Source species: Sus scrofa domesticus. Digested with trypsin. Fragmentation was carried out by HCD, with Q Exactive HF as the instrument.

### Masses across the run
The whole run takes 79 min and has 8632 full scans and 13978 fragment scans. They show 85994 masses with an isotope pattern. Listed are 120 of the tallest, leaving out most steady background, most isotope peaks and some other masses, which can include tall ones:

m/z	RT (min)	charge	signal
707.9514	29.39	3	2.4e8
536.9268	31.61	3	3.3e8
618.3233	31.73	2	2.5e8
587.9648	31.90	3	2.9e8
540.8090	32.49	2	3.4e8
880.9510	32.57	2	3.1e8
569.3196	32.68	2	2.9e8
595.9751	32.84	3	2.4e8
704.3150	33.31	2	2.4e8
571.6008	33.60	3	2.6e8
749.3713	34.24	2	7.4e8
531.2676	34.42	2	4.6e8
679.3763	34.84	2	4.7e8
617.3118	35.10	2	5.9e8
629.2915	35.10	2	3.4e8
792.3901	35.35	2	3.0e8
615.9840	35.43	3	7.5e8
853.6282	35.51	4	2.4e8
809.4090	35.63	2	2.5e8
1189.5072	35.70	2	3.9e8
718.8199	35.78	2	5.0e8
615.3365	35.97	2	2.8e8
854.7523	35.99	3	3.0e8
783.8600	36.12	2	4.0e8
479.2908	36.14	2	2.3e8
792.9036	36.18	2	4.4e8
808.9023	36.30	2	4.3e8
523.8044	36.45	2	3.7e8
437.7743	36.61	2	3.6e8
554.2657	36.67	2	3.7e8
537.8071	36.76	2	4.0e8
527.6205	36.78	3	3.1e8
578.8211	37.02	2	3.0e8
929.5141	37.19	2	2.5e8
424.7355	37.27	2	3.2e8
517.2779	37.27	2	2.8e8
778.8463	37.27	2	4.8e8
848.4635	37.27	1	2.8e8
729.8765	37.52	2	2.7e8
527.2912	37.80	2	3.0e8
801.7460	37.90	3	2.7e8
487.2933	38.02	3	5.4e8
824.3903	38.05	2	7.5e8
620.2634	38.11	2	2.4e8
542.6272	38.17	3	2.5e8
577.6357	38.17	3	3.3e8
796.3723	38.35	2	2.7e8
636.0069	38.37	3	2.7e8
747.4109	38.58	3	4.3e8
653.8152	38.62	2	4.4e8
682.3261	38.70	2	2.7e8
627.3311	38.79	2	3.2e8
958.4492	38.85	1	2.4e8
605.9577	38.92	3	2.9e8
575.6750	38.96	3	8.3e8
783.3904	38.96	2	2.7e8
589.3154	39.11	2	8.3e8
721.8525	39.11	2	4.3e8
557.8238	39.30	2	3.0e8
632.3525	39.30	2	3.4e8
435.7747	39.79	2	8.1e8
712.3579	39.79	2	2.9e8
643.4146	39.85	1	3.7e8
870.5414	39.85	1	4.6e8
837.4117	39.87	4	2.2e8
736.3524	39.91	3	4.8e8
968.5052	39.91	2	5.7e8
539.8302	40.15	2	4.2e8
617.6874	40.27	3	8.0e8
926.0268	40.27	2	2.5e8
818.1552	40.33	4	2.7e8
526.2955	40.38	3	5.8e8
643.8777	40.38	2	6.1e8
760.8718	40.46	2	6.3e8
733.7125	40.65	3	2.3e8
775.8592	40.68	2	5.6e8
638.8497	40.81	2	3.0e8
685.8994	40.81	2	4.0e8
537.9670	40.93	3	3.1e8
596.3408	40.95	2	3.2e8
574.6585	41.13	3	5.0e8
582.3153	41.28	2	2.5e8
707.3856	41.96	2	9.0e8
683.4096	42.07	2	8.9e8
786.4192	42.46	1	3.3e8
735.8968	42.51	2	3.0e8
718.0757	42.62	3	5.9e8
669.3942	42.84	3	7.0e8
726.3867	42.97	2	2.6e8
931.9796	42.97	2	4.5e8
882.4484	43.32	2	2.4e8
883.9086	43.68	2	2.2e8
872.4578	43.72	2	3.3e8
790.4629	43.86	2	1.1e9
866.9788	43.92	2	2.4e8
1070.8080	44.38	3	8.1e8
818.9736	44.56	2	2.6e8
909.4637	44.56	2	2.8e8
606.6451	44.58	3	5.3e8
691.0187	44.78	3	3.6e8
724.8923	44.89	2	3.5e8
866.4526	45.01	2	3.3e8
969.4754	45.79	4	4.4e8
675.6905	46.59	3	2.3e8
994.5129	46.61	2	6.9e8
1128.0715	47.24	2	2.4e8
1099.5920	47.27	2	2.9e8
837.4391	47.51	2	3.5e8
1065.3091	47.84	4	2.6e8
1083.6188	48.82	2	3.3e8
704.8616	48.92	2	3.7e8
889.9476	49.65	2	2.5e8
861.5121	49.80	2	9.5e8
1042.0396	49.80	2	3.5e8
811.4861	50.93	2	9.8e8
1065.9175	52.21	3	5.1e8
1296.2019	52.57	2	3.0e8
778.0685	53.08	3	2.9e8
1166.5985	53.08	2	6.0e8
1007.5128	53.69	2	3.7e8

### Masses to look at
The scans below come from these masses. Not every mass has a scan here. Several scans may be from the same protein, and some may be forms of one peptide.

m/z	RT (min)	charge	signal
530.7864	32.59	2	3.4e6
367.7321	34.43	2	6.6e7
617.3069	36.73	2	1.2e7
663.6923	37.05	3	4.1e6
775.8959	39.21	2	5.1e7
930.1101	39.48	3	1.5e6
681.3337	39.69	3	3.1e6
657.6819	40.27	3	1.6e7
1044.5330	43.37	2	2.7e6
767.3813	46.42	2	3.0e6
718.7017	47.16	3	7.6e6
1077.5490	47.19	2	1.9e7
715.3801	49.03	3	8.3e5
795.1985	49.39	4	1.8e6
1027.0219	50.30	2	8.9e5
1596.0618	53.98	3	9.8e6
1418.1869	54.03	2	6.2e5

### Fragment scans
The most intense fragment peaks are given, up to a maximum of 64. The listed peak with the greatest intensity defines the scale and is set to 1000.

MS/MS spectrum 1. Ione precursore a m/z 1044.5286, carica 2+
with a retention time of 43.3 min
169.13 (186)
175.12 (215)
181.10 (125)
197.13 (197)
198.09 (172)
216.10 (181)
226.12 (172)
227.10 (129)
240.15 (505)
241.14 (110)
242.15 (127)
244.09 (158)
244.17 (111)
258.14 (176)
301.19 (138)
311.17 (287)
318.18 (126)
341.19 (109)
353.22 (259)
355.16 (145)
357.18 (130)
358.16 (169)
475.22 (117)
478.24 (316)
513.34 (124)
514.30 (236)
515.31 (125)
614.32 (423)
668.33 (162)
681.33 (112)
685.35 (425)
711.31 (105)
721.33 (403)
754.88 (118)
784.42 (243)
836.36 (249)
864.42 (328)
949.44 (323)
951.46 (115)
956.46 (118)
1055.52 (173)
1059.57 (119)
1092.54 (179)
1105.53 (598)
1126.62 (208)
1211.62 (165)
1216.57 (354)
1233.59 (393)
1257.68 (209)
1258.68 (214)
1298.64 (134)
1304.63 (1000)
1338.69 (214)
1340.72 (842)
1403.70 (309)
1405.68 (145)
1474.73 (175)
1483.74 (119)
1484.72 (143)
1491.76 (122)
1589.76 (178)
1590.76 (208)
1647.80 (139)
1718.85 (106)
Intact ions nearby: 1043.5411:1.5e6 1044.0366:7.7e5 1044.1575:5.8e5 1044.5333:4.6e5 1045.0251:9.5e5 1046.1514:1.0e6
Assignment: [+57.0215]-LSLQDAVAQGVIDQDMATR
How sure: 0.65
Close rivals: something else, 0.35
Source protein: Desmoplakin (DSP, A0A8D1A3U5), if the peptide is right
Matched peaks: y1 (175.12), internal-QD-CO (216.10), internal-LQ (242.15), internal-QD (244.09), b2 (258.14), b3-H2O (353.22), internal-LQD (357.18), y4 (478.24), b5 (614.32), b6-NH3 (668.33), b6 (685.35), y6 (721.33), b7 (784.42), y7 (836.36), y8 (949.44), y10 (1105.53), y11-NH3 (1216.57), y11 (1233.59), y12 (1304.63), y13 (1403.70), y14 (1474.73), y15 (1589.76), y15 iso1 (1590.76)

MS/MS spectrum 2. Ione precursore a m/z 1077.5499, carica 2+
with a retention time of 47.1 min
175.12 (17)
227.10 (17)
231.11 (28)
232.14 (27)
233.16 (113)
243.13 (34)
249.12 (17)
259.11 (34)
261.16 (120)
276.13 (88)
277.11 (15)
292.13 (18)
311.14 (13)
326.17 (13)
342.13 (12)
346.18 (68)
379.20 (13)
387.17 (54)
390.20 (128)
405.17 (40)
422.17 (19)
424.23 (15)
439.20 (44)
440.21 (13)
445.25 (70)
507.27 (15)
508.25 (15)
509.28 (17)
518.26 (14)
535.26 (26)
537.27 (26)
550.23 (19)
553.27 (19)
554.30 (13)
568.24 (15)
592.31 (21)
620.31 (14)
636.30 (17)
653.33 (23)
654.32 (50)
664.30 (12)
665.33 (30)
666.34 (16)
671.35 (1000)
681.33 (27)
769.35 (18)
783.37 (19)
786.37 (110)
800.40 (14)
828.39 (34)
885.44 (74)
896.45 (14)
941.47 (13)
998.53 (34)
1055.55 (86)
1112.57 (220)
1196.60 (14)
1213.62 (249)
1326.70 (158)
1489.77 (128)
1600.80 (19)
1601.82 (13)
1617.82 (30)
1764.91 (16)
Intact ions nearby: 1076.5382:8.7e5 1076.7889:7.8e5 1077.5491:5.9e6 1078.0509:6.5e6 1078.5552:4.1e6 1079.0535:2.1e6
Assignment: FLEFQYLTGGLVDPEVNGR
How sure: 0.99
Source protein: Desmoplakin (DSP, A0A8D1A3U5)
Matched peaks: y1 (175.12), internal-PE (227.10), y2 (232.14), a2 (233.16), internal-LE (243.13), b2 (261.16), internal-FQ (276.13), internal-QY (292.13), internal-PEV (326.17), internal-DPE (342.13), y3 (346.18), b3 (390.20), internal-FQY (439.20), y4 (445.25), a4 (509.28), internal-LEFQ (518.26), b4 (537.27), internal-EFQY (568.24), y6-H2O (653.33), y6-NH3 (654.32), b5 (665.33), y6 (671.35), y7-NH3 (769.35), y7 (786.37), a6 (800.40), b6 (828.39), y8 (885.44), b7 (941.47), y9 (998.53), y10 (1055.55), y11 (1112.57), y12 (1213.62), y13 (1326.70), y14 (1489.77), y15-NH3 (1600.80), y15 (1617.82)

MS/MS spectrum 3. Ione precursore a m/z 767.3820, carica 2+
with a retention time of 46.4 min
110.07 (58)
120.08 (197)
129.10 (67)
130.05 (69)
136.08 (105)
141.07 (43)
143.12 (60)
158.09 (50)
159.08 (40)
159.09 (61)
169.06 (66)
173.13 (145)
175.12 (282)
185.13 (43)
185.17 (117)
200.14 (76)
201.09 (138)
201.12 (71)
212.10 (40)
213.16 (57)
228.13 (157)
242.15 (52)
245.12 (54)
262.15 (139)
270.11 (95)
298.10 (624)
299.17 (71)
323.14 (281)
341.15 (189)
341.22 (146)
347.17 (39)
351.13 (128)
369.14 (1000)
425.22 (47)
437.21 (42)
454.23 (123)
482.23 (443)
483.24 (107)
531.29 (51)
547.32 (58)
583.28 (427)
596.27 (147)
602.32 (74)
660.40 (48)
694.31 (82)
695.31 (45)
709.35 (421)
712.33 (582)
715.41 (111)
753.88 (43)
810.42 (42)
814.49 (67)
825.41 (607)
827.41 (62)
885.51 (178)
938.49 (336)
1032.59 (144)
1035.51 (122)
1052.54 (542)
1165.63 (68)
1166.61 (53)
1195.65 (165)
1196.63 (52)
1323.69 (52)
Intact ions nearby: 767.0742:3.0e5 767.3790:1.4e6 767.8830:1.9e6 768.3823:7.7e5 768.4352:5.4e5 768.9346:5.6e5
Assignment: [-17.0265]-QGEALNLLETGYSR
How sure: 0.99
Source protein: Extracellular matrix protein 1 (ECM1, A0A0B8RTR5)
Matched peaks: imm(Y) (136.08), a2 (141.07), y1-NH3 (158.09), internal-TG (159.08), b2 (169.06), y1 (175.12), internal-AL (185.13), internal-LN-CO (200.14), internal-EA (201.09), internal-LN (228.13), y2-NH3 (245.12), y2 (262.15), a3 (270.11), b3 (298.10), internal-ALN (299.17), a4 (341.15), internal-LNL (341.22), b4-H2O (351.13), b4 (369.14), y3 (425.22), a5 (454.23), b5 (482.23), y5 (583.28), b6 (596.27), y6-H2O (694.31), b7 (709.35), y6 (712.33), y7 (825.41), y8 (938.49), b10-NH3 (1035.51), y10 (1165.63)

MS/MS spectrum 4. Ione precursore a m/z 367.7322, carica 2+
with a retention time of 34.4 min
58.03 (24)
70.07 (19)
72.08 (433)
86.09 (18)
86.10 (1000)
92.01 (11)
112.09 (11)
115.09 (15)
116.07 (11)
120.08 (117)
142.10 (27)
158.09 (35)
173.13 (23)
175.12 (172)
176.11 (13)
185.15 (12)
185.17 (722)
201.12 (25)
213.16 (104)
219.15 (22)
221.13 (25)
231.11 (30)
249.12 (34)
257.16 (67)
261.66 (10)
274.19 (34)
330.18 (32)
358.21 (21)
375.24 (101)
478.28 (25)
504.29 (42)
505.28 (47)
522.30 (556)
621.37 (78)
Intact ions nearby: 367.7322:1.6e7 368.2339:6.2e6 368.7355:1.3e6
Assignment: not identified

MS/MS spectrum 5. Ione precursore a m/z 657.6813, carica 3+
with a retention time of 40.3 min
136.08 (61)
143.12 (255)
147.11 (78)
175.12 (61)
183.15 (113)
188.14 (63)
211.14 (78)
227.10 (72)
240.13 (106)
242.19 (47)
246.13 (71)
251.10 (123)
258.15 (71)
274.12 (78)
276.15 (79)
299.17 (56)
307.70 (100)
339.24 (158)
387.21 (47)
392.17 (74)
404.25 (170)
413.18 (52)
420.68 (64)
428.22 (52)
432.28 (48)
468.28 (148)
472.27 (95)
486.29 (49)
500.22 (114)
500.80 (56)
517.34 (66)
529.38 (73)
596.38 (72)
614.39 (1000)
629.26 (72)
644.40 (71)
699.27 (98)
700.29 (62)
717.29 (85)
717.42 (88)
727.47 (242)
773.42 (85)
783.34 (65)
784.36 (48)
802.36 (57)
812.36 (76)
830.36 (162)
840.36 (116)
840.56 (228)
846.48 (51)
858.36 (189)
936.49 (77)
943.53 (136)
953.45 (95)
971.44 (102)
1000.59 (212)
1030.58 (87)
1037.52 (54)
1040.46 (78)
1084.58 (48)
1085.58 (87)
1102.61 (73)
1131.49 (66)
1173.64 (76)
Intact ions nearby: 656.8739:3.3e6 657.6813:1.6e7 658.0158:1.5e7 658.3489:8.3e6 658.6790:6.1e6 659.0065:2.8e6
Assignment: C[+39.9949]IKDEATGLC[+57.0215]LLPLKEK
How sure: 0.70
Close rivals: something else, 0.30
Source protein: Desmoplakin (DSP, A0A8D1A3U5), if the peptide is right
Matched peaks: y1 (147.11), internal-LP-CO (183.15), internal-LP (211.14), internal-IK (242.19), internal-LC[+57.0215]-CO (246.13), y2-H2O (258.15), internal-LC[+57.0215] (274.12), y2 (276.15), y5(2+) (307.70), internal-PLK (339.24), internal-LC[+57.0215]L (387.21), b7-H2O(2+) (392.17), y3 (404.25), b8-H2O(2+) (420.68), internal-PLKE (468.28), b4 (500.22), y8(2+) (500.80), y4 (517.34), y5-H2O (596.38), y5 (614.39), b5 (629.26), b6 (700.29), y6 (727.47), b7-H2O (783.34), b8-H2O (840.36), y7 (840.56), b8 (858.36), b9-H2O (953.45), b9 (971.44), y8 (1000.59), b10 (1131.49)

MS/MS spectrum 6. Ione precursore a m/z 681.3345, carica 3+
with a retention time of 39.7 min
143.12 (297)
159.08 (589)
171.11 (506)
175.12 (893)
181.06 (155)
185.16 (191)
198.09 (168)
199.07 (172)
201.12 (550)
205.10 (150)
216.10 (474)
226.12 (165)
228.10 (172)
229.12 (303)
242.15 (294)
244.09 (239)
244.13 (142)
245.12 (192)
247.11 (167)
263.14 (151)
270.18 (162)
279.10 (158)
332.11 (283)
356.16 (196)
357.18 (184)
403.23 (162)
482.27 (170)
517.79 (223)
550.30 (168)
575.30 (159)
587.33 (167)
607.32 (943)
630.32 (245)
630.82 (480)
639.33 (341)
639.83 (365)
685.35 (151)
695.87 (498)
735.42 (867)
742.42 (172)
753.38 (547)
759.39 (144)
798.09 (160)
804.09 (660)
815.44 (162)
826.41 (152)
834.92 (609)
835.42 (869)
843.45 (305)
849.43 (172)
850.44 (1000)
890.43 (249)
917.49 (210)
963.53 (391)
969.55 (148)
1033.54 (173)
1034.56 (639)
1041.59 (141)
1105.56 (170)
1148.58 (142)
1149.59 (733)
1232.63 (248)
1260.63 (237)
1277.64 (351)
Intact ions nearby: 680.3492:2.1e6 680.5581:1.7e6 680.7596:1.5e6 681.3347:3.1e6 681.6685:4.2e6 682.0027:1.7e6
Assignment: TGSQYDIQDAIDKGFIDR
How sure: 0.99
Source protein: Desmoplakin (DSP, A0A8D1A3U5)
Matched peaks: b2 (159.08), y1 (175.12), internal-SQ-H2O (198.09), internal-DI-CO (201.12), internal-SQ (216.10), b3-H2O (228.10), internal-DI (229.12), internal-IQ (242.15), internal-QD (244.09), internal-DK (244.13), internal-YD (279.10), b4-H2O (356.16), internal-DIQ (357.18), y3 (403.23), y8(2+) (482.27), y9(2+) (517.79), y4 (550.30), y10(2+) (575.30), y5 (607.32), y11-H2O(2+) (630.32), y11-NH3(2+) (630.82), y11(2+) (639.33), y11(2+) iso1 (639.83), y12(2+) (695.87), y6 (735.42), y13(2+) (753.38), y14(2+) (834.92), y14(2+) iso1 (835.42), y7 (850.44), y15-NH3(2+) (890.43), y8 (963.53), y9 (1034.56), y10 (1149.59), y11-NH3 (1260.63), y11 (1277.64)

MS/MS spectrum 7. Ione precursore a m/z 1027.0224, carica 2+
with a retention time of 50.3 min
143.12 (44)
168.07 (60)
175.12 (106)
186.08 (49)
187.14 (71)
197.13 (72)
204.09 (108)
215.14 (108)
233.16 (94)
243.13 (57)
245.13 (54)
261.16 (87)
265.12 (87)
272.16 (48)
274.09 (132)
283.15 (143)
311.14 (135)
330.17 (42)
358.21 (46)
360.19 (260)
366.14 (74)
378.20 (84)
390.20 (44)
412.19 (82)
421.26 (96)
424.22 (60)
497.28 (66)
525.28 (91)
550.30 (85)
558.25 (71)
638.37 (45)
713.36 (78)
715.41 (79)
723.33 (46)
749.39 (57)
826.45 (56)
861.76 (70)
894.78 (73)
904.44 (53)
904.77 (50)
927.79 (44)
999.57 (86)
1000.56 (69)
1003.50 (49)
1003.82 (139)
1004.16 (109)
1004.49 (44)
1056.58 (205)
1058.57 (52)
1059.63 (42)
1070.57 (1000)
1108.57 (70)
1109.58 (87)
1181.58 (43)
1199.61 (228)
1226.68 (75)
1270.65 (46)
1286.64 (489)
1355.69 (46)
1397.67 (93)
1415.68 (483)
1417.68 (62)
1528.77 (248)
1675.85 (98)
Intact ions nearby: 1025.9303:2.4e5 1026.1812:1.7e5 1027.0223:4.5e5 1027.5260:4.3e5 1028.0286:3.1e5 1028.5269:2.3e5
Assignment: LTYFLESEPFLYEVFR
How sure: 0.99
Source protein: Popeye domain-containing protein 1 (POPDC1, B8Q0B2)
Matched peaks: y1 (175.12), a2 (187.14), b2-H2O (197.13), b2 (215.14), internal-FL-CO (233.16), internal-LE (243.13), internal-PF (245.13), internal-FL (261.16), internal-TY (265.12), internal-YF-CO (283.15), internal-YF (311.14), internal-LES (330.17), internal-PFL (358.21), b3-H2O (360.19), b3 (378.20), internal-FLE (390.20), internal-TYF (412.19), y3 (421.26), internal-YFL (424.22), a4 (497.28), b4 (525.28), y4 (550.30), b5 (638.37), y5 (713.36), b6-H2O (749.39), y6 (826.45), y8 (1070.57), y9-H2O (1181.58), y9 (1199.61), y10 (1286.64), y11-H2O (1397.67), y11 (1415.68), y12 (1528.77), y13 (1675.85)

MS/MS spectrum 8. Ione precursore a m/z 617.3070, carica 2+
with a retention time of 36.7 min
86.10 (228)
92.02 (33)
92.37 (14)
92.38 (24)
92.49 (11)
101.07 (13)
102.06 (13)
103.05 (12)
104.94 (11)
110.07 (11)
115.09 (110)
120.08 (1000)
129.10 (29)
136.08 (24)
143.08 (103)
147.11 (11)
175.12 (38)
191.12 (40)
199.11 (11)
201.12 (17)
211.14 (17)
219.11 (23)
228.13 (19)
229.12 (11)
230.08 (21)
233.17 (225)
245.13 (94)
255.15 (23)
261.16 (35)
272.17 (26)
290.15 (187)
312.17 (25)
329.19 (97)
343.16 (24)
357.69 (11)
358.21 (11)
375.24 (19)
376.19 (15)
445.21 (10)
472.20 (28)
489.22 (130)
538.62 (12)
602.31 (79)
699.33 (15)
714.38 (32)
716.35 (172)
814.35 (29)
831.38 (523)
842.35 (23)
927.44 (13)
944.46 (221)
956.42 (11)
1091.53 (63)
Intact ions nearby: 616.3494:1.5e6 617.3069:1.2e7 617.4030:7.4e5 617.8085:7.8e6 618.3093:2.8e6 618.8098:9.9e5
Assignment: AAFIDNLC[+57.0215]GPR
How sure: 0.99
Source protein: Extracellular matrix protein 1 (ECM1, A0A0B8RTR5)
Matched peaks: imm(L/I) (86.10), a2 (115.09), imm(F) (120.08), b2 (143.08), y1 (175.12), internal-AF-CO (191.12), internal-ID-CO (201.12), internal-AF (219.11), internal-NL (228.13), internal-ID (229.12), internal-DN (230.08), internal-FI-CO (233.17), y2-NH3 (255.15), internal-FI (261.16), y2 (272.17), b3 (290.15), y3-NH3 (312.17), y3 (329.19), internal-IDN (343.16), y4-NH3 (472.20), y4 (489.22), y5 (602.31), y6-NH3 (699.33), y6 (716.35), y7-NH3 (814.35), y7 (831.38), y8-NH3 (927.44), y8 (944.46), y9 (1091.53)

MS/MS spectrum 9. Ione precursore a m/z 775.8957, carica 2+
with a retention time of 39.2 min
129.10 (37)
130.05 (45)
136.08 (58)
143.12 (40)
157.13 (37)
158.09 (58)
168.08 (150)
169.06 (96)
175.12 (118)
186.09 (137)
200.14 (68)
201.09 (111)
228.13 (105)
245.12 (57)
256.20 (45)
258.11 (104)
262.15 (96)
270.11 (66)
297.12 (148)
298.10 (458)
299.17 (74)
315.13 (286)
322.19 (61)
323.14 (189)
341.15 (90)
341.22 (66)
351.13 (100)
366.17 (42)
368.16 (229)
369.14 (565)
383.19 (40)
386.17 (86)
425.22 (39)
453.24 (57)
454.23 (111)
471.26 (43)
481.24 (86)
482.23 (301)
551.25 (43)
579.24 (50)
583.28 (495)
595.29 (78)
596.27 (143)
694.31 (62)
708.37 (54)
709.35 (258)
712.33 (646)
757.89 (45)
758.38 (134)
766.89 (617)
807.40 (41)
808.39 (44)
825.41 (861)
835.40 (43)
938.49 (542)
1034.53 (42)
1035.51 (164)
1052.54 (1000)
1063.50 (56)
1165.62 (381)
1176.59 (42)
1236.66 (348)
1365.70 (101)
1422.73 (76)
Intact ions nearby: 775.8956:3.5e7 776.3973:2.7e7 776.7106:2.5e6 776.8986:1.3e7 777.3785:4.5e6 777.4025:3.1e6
Relative to scan 3, this peptide measures about 17.03 Da heavier. The peaks in common include that scan's y1, y2, y3, y5, y6, y7, y8 and y10. Shifted by that mass: scan 3's b2 to 186.09, b3 to 315.13, b4 to 386.17.
Assignment: QGEALNLLETGYSR
How sure: 0.99
Source protein: Extracellular matrix protein 1 (ECM1, A0A0B8RTR5)
Matched peaks: imm(Y) (136.08), a2 (158.09), b2-H2O (168.08), b2-NH3 (169.06), y1 (175.12), b2 (186.09), internal-LN-CO (200.14), internal-EA (201.09), internal-LN (228.13), y2-NH3 (245.12), internal-GEA (258.11), y2 (262.15), b3-H2O (297.12), b3-NH3 (298.10), internal-ALN (299.17), b3 (315.13), internal-LNL (341.22), b4-H2O (368.16), b4-NH3 (369.14), b4 (386.17), y3 (425.22), b5-H2O (481.24), y4 (482.23), y5 (583.28), b6-H2O (595.29), b6-NH3 (596.27), y6-H2O (694.31), b7-H2O (708.37), b7-NH3 (709.35), y6 (712.33), parent-H2O(2+) (766.89), y7-H2O (807.40), y7 (825.41), y8 (938.49), y9-H2O (1034.53), y9-NH3 (1035.51), y9 (1052.54), y10 (1165.62), y11 (1236.66), y12 (1365.70), y13 (1422.73)

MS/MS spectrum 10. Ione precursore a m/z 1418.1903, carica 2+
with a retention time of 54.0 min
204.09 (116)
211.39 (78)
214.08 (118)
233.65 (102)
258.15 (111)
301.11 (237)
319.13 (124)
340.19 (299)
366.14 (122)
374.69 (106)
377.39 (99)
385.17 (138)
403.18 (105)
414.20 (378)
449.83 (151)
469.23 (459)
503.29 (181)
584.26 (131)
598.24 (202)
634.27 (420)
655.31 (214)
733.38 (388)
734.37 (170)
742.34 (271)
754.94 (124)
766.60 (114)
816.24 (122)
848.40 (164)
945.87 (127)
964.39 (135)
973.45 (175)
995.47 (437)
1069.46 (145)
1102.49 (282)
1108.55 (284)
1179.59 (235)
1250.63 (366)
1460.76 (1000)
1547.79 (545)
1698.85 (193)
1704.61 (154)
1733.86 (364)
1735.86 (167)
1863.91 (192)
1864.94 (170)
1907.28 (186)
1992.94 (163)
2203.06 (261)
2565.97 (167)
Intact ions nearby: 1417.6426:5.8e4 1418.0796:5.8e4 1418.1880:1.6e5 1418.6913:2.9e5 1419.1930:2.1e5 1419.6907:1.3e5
Assignment: [+57.0215]-SSSLSDPLEEWSPIAAIFDTENLEK
How sure: 0.75
Close rivals: something else, 0.25
Source protein: Desmoplakin (DSP, A0A8D1A3U5), if the peptide is right
Matched peaks: b2-H2O (214.08), y2-H2O (258.15), b3-H2O (301.11), b3 (319.13), internal-PLE (340.19), internal-SLSD (403.18), b4-H2O (414.20), internal-PLEE (469.23), y4 (503.29), b6 (634.27), internal-PLEEW (655.31), y6 (733.38), internal-PLEEWS (742.34), y7 (848.40), b9 (973.45), y8 (995.47), b10 (1102.49), y9 (1108.55), y10 (1179.59), y11 (1250.63), y13 (1460.76), y14 (1547.79), y15 (1733.86)

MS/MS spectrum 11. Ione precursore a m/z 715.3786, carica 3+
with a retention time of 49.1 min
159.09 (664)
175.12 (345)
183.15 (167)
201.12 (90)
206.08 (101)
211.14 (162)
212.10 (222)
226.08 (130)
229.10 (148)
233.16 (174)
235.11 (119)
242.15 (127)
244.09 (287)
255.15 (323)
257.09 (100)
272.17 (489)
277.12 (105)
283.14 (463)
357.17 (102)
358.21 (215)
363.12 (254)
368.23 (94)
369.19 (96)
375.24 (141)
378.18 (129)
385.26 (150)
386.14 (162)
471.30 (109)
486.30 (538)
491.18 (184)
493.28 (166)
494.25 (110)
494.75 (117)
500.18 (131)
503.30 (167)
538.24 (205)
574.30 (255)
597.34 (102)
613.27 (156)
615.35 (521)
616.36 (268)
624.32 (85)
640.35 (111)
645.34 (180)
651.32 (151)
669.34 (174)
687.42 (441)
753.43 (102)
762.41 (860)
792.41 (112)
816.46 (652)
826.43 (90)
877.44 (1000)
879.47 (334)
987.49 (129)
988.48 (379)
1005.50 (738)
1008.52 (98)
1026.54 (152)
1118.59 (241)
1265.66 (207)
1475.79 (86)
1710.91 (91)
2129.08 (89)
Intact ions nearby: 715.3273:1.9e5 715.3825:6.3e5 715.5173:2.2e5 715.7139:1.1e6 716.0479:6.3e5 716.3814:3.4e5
Assignment: LSWPNAPIFIQDFETLPR
How sure: 0.99
Source protein: von Willebrand factor (VWF, Q28833)
Matched peaks: imm(W) (159.09), y1 (175.12), internal-PI-CO (183.15), b2 (201.12), internal-PI (211.14), internal-PN (212.10), internal-IQ (242.15), internal-QD (244.09), y2-NH3 (255.15), y2 (272.17), internal-FE (277.12), internal-PNA (283.14), internal-IQD (357.17), internal-PIF (358.21), y3-NH3 (368.23), b3-H2O (369.19), y3 (385.26), internal-PIFI (471.30), y4 (486.30), internal-PNAPI (493.28), y8-H2O(2+) (494.25), y8-NH3(2+) (494.75), y5-H2O (597.34), y5 (615.35), y10-H2O(2+) (624.32), internal-PNAPIF (640.35), b6-H2O (651.32), b6 (669.34), y6 (762.41), y7 (877.44), b8 (879.47), y8-H2O (987.49), y8-NH3 (988.48), y8 (1005.50), b9-H2O (1008.52), b9 (1026.54), y9 (1118.59), y10 (1265.66), y12 (1475.79)

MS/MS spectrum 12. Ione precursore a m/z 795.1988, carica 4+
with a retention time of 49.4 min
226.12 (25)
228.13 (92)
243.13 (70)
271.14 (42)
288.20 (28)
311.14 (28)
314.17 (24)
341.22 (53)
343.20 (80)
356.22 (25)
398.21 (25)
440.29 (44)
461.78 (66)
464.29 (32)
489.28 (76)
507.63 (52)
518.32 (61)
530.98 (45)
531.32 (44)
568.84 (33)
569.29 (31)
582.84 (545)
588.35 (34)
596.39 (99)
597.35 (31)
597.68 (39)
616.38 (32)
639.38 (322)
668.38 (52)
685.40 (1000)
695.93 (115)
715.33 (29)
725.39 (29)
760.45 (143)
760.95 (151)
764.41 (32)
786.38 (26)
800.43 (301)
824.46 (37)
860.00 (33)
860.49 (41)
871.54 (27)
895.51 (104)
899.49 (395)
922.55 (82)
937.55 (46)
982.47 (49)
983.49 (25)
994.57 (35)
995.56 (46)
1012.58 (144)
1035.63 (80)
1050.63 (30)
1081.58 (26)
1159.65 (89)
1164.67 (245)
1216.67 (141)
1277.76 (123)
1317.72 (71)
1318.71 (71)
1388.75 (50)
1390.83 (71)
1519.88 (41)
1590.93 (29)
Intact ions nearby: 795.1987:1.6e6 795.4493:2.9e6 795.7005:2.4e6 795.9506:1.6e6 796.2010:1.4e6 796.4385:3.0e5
Assignment: [+57.0215]-IGLVRPGTALELLEAQAATGFIVDPVSNLR
How sure: 0.55
Close rivals: something else, 0.45
Source protein: Desmoplakin (DSP, A0A8D1A3U5), if the peptide is right
Matched peaks: b2 (228.13), internal-LE (243.13), internal-AQA (271.14), y2 (288.20), internal-ALE (314.17), b3 (341.22), y6(2+) (343.20), internal-LEL (356.22), internal-PVSN (398.21), b4 (440.29), b9(2+) (461.78), y4 (489.28), b10(2+) (518.32), internal-PGTALE (569.29), b11(2+) (582.84), y5 (588.35), b5 (596.39), b12(2+) (639.38), y6-NH3 (668.38), y6 (685.40), b13(2+) (695.93), b14(2+) (760.45), b14(2+) iso1 (760.95), y7 (800.43), b16(2+) (860.00), b16(2+) iso1 (860.49), b17(2+) (895.51), y8 (899.49), b9 (922.55), y9-H2O (994.57), y9 (1012.58), b10 (1035.63), y10 (1159.65), b11 (1164.67), y11 (1216.67), b12 (1277.76), y12 (1317.72), y12 iso1 (1318.71), y13 (1388.75), b13 (1390.83), b14 (1519.88), b15 (1590.93)

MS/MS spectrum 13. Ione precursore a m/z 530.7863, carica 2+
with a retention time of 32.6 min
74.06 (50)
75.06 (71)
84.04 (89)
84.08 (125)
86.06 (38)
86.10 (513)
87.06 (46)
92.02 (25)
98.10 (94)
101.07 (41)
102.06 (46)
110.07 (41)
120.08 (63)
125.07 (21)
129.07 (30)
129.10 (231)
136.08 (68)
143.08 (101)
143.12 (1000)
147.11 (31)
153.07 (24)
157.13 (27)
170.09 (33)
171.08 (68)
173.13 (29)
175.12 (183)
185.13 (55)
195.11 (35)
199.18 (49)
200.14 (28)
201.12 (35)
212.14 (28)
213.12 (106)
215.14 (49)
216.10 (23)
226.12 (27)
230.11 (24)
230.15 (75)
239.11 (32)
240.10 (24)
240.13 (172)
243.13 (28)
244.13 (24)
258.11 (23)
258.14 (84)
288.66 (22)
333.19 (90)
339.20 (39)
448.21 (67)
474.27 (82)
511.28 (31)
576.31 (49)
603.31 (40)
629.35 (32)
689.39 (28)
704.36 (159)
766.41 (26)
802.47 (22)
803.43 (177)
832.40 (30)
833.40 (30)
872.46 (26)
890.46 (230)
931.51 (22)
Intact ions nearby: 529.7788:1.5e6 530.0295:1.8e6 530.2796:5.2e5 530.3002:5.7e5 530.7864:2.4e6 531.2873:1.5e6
Assignment: [+57.0215]-ISVTEGIER
How sure: 0.85
Close rivals: something else, 0.15
Source protein: Desmoplakin (DSP, A0A8D1A3U5)
Matched peaks: imm(T) (74.06), imm(E-H2O) (84.04), imm(L/I) (86.10), imm(E) (102.06), a1 (143.12), internal-VT-CO (173.13), y1 (175.12), internal-VT (201.12), internal-IE-CO (215.14), a2 (230.15), b2-H2O (240.13), internal-IE (243.13), b2 (258.14), b3-H2O (339.20), y4 (474.27), y5 (603.31), y6 (704.36), y7 (803.43), y8 (890.46)

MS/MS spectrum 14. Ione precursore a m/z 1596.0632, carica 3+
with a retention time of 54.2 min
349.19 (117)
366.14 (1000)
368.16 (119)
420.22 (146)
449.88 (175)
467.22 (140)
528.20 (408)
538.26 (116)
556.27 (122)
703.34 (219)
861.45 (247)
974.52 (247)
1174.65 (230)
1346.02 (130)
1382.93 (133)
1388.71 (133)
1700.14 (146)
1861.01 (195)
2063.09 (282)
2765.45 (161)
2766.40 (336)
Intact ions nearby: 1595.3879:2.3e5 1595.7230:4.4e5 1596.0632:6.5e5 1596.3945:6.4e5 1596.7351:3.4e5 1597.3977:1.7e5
Assignment: no confident match

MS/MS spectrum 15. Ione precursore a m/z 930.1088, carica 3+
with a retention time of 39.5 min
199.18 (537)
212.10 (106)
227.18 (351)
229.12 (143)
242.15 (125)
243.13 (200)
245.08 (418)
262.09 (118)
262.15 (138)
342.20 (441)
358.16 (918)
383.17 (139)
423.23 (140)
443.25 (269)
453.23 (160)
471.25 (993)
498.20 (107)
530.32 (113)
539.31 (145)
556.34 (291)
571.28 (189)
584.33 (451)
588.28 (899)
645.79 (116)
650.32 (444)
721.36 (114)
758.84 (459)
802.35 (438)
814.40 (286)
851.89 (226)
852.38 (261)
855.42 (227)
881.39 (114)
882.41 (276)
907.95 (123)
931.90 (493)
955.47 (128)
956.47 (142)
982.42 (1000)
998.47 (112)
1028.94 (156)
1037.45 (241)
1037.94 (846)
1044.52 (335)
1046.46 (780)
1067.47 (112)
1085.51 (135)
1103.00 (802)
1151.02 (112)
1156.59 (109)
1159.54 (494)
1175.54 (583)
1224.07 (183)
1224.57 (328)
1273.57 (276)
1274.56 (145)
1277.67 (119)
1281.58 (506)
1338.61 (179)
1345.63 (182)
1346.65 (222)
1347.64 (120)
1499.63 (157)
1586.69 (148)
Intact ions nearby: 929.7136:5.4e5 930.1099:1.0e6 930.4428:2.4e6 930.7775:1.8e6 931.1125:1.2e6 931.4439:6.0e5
Assignment: ILDELLQTC[+57.0215]VSPEDC[+57.0215]PVC[+57.0215]EAAGRR
How sure: 0.99
Source protein: von Willebrand factor (VWF, Q28833)
Matched peaks: a2 (199.18), b2 (227.18), internal-LD (229.12), internal-LQ (242.15), internal-EL (243.13), internal-DE (245.08), internal-TC[+57.0215] (262.09), b3 (342.20), internal-LDE (358.16), a4 (443.25), b4-H2O (453.23), b4 (471.25), y5 (530.32), a5 (556.34), b5 (584.33), y10(2+) (588.28), y11(2+) (645.79), y13(2+) (758.84), y14(2+) (802.35), y15(2+) (851.89), y16(2+) (931.90), y17(2+) (982.42), y18-H2O(2+) (1037.45), y18-NH3(2+) (1037.94), y18(2+) (1046.46), y19(2+) (1103.00), y20-NH3(2+) (1151.02), y20(2+) (1159.54), y10 (1175.54), y21(2+) (1224.07), y21(2+) iso1 (1224.57), y22(2+) (1281.58), y13-NH3 (1499.63)

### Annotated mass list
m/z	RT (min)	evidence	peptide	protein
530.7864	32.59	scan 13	[+57.0215]-ISVTEGIER	DSP
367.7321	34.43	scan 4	not assigned	-
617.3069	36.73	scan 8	AAFIDNLC[+57.0215]GPR	ECM1
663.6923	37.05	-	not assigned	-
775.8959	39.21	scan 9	QGEALNLLETGYSR	ECM1
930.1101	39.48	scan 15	ILDELLQTC[+57.0215]VSPEDC[+57.0215]PVC[+57.0215]EAAGRR	VWF
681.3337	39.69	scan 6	TGSQYDIQDAIDKGFIDR	DSP
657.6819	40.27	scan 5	C[+39.9949]IKDEATGLC[+57.0215]LLPLKEK (uncertain)	DSP, if the peptide is right
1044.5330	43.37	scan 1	[+57.0215]-LSLQDAVAQGVIDQDMATR (uncertain)	DSP, if the peptide is right
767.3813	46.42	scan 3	[-17.0265]-QGEALNLLETGYSR	ECM1
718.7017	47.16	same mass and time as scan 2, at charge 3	FLEFQYLTGGLVDPEVNGR	DSP
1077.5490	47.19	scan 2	FLEFQYLTGGLVDPEVNGR	DSP
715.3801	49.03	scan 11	LSWPNAPIFIQDFETLPR	VWF
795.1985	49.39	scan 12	[+57.0215]-IGLVRPGTALELLEAQAATGFIVDPVSNLR (uncertain)	DSP, if the peptide is right
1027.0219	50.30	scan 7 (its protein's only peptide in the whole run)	LTYFLESEPFLYEVFR	POPDC1 (rests on one peptide)
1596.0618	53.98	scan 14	not assigned	-
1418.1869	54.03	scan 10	[+57.0215]-SSSLSDPLEEWSPIAAIFDTENLEK (uncertain)	DSP, if the peptide is right

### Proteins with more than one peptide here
- Scans 2, 6 and 13: 3 peptides of Desmoplakin (DSP, A0A8D1A3U5). These scans cover residues 2533-2550, 2643-2651 and 2738-2756 of its 2883 residues. Scans 1, 5, 10 and 12 may belong here too.
- Scans 3, 8 and 9: 2 peptides of Extracellular matrix protein 1 (ECM1, A0A0B8RTR5). These scans cover residues 207-220 and 467-477 of its 541 residues.
- Scans 11 and 15: 2 peptides of von Willebrand factor (VWF, Q28833). These scans cover residues 856-879 and 1311-1328 of its 2482 residues.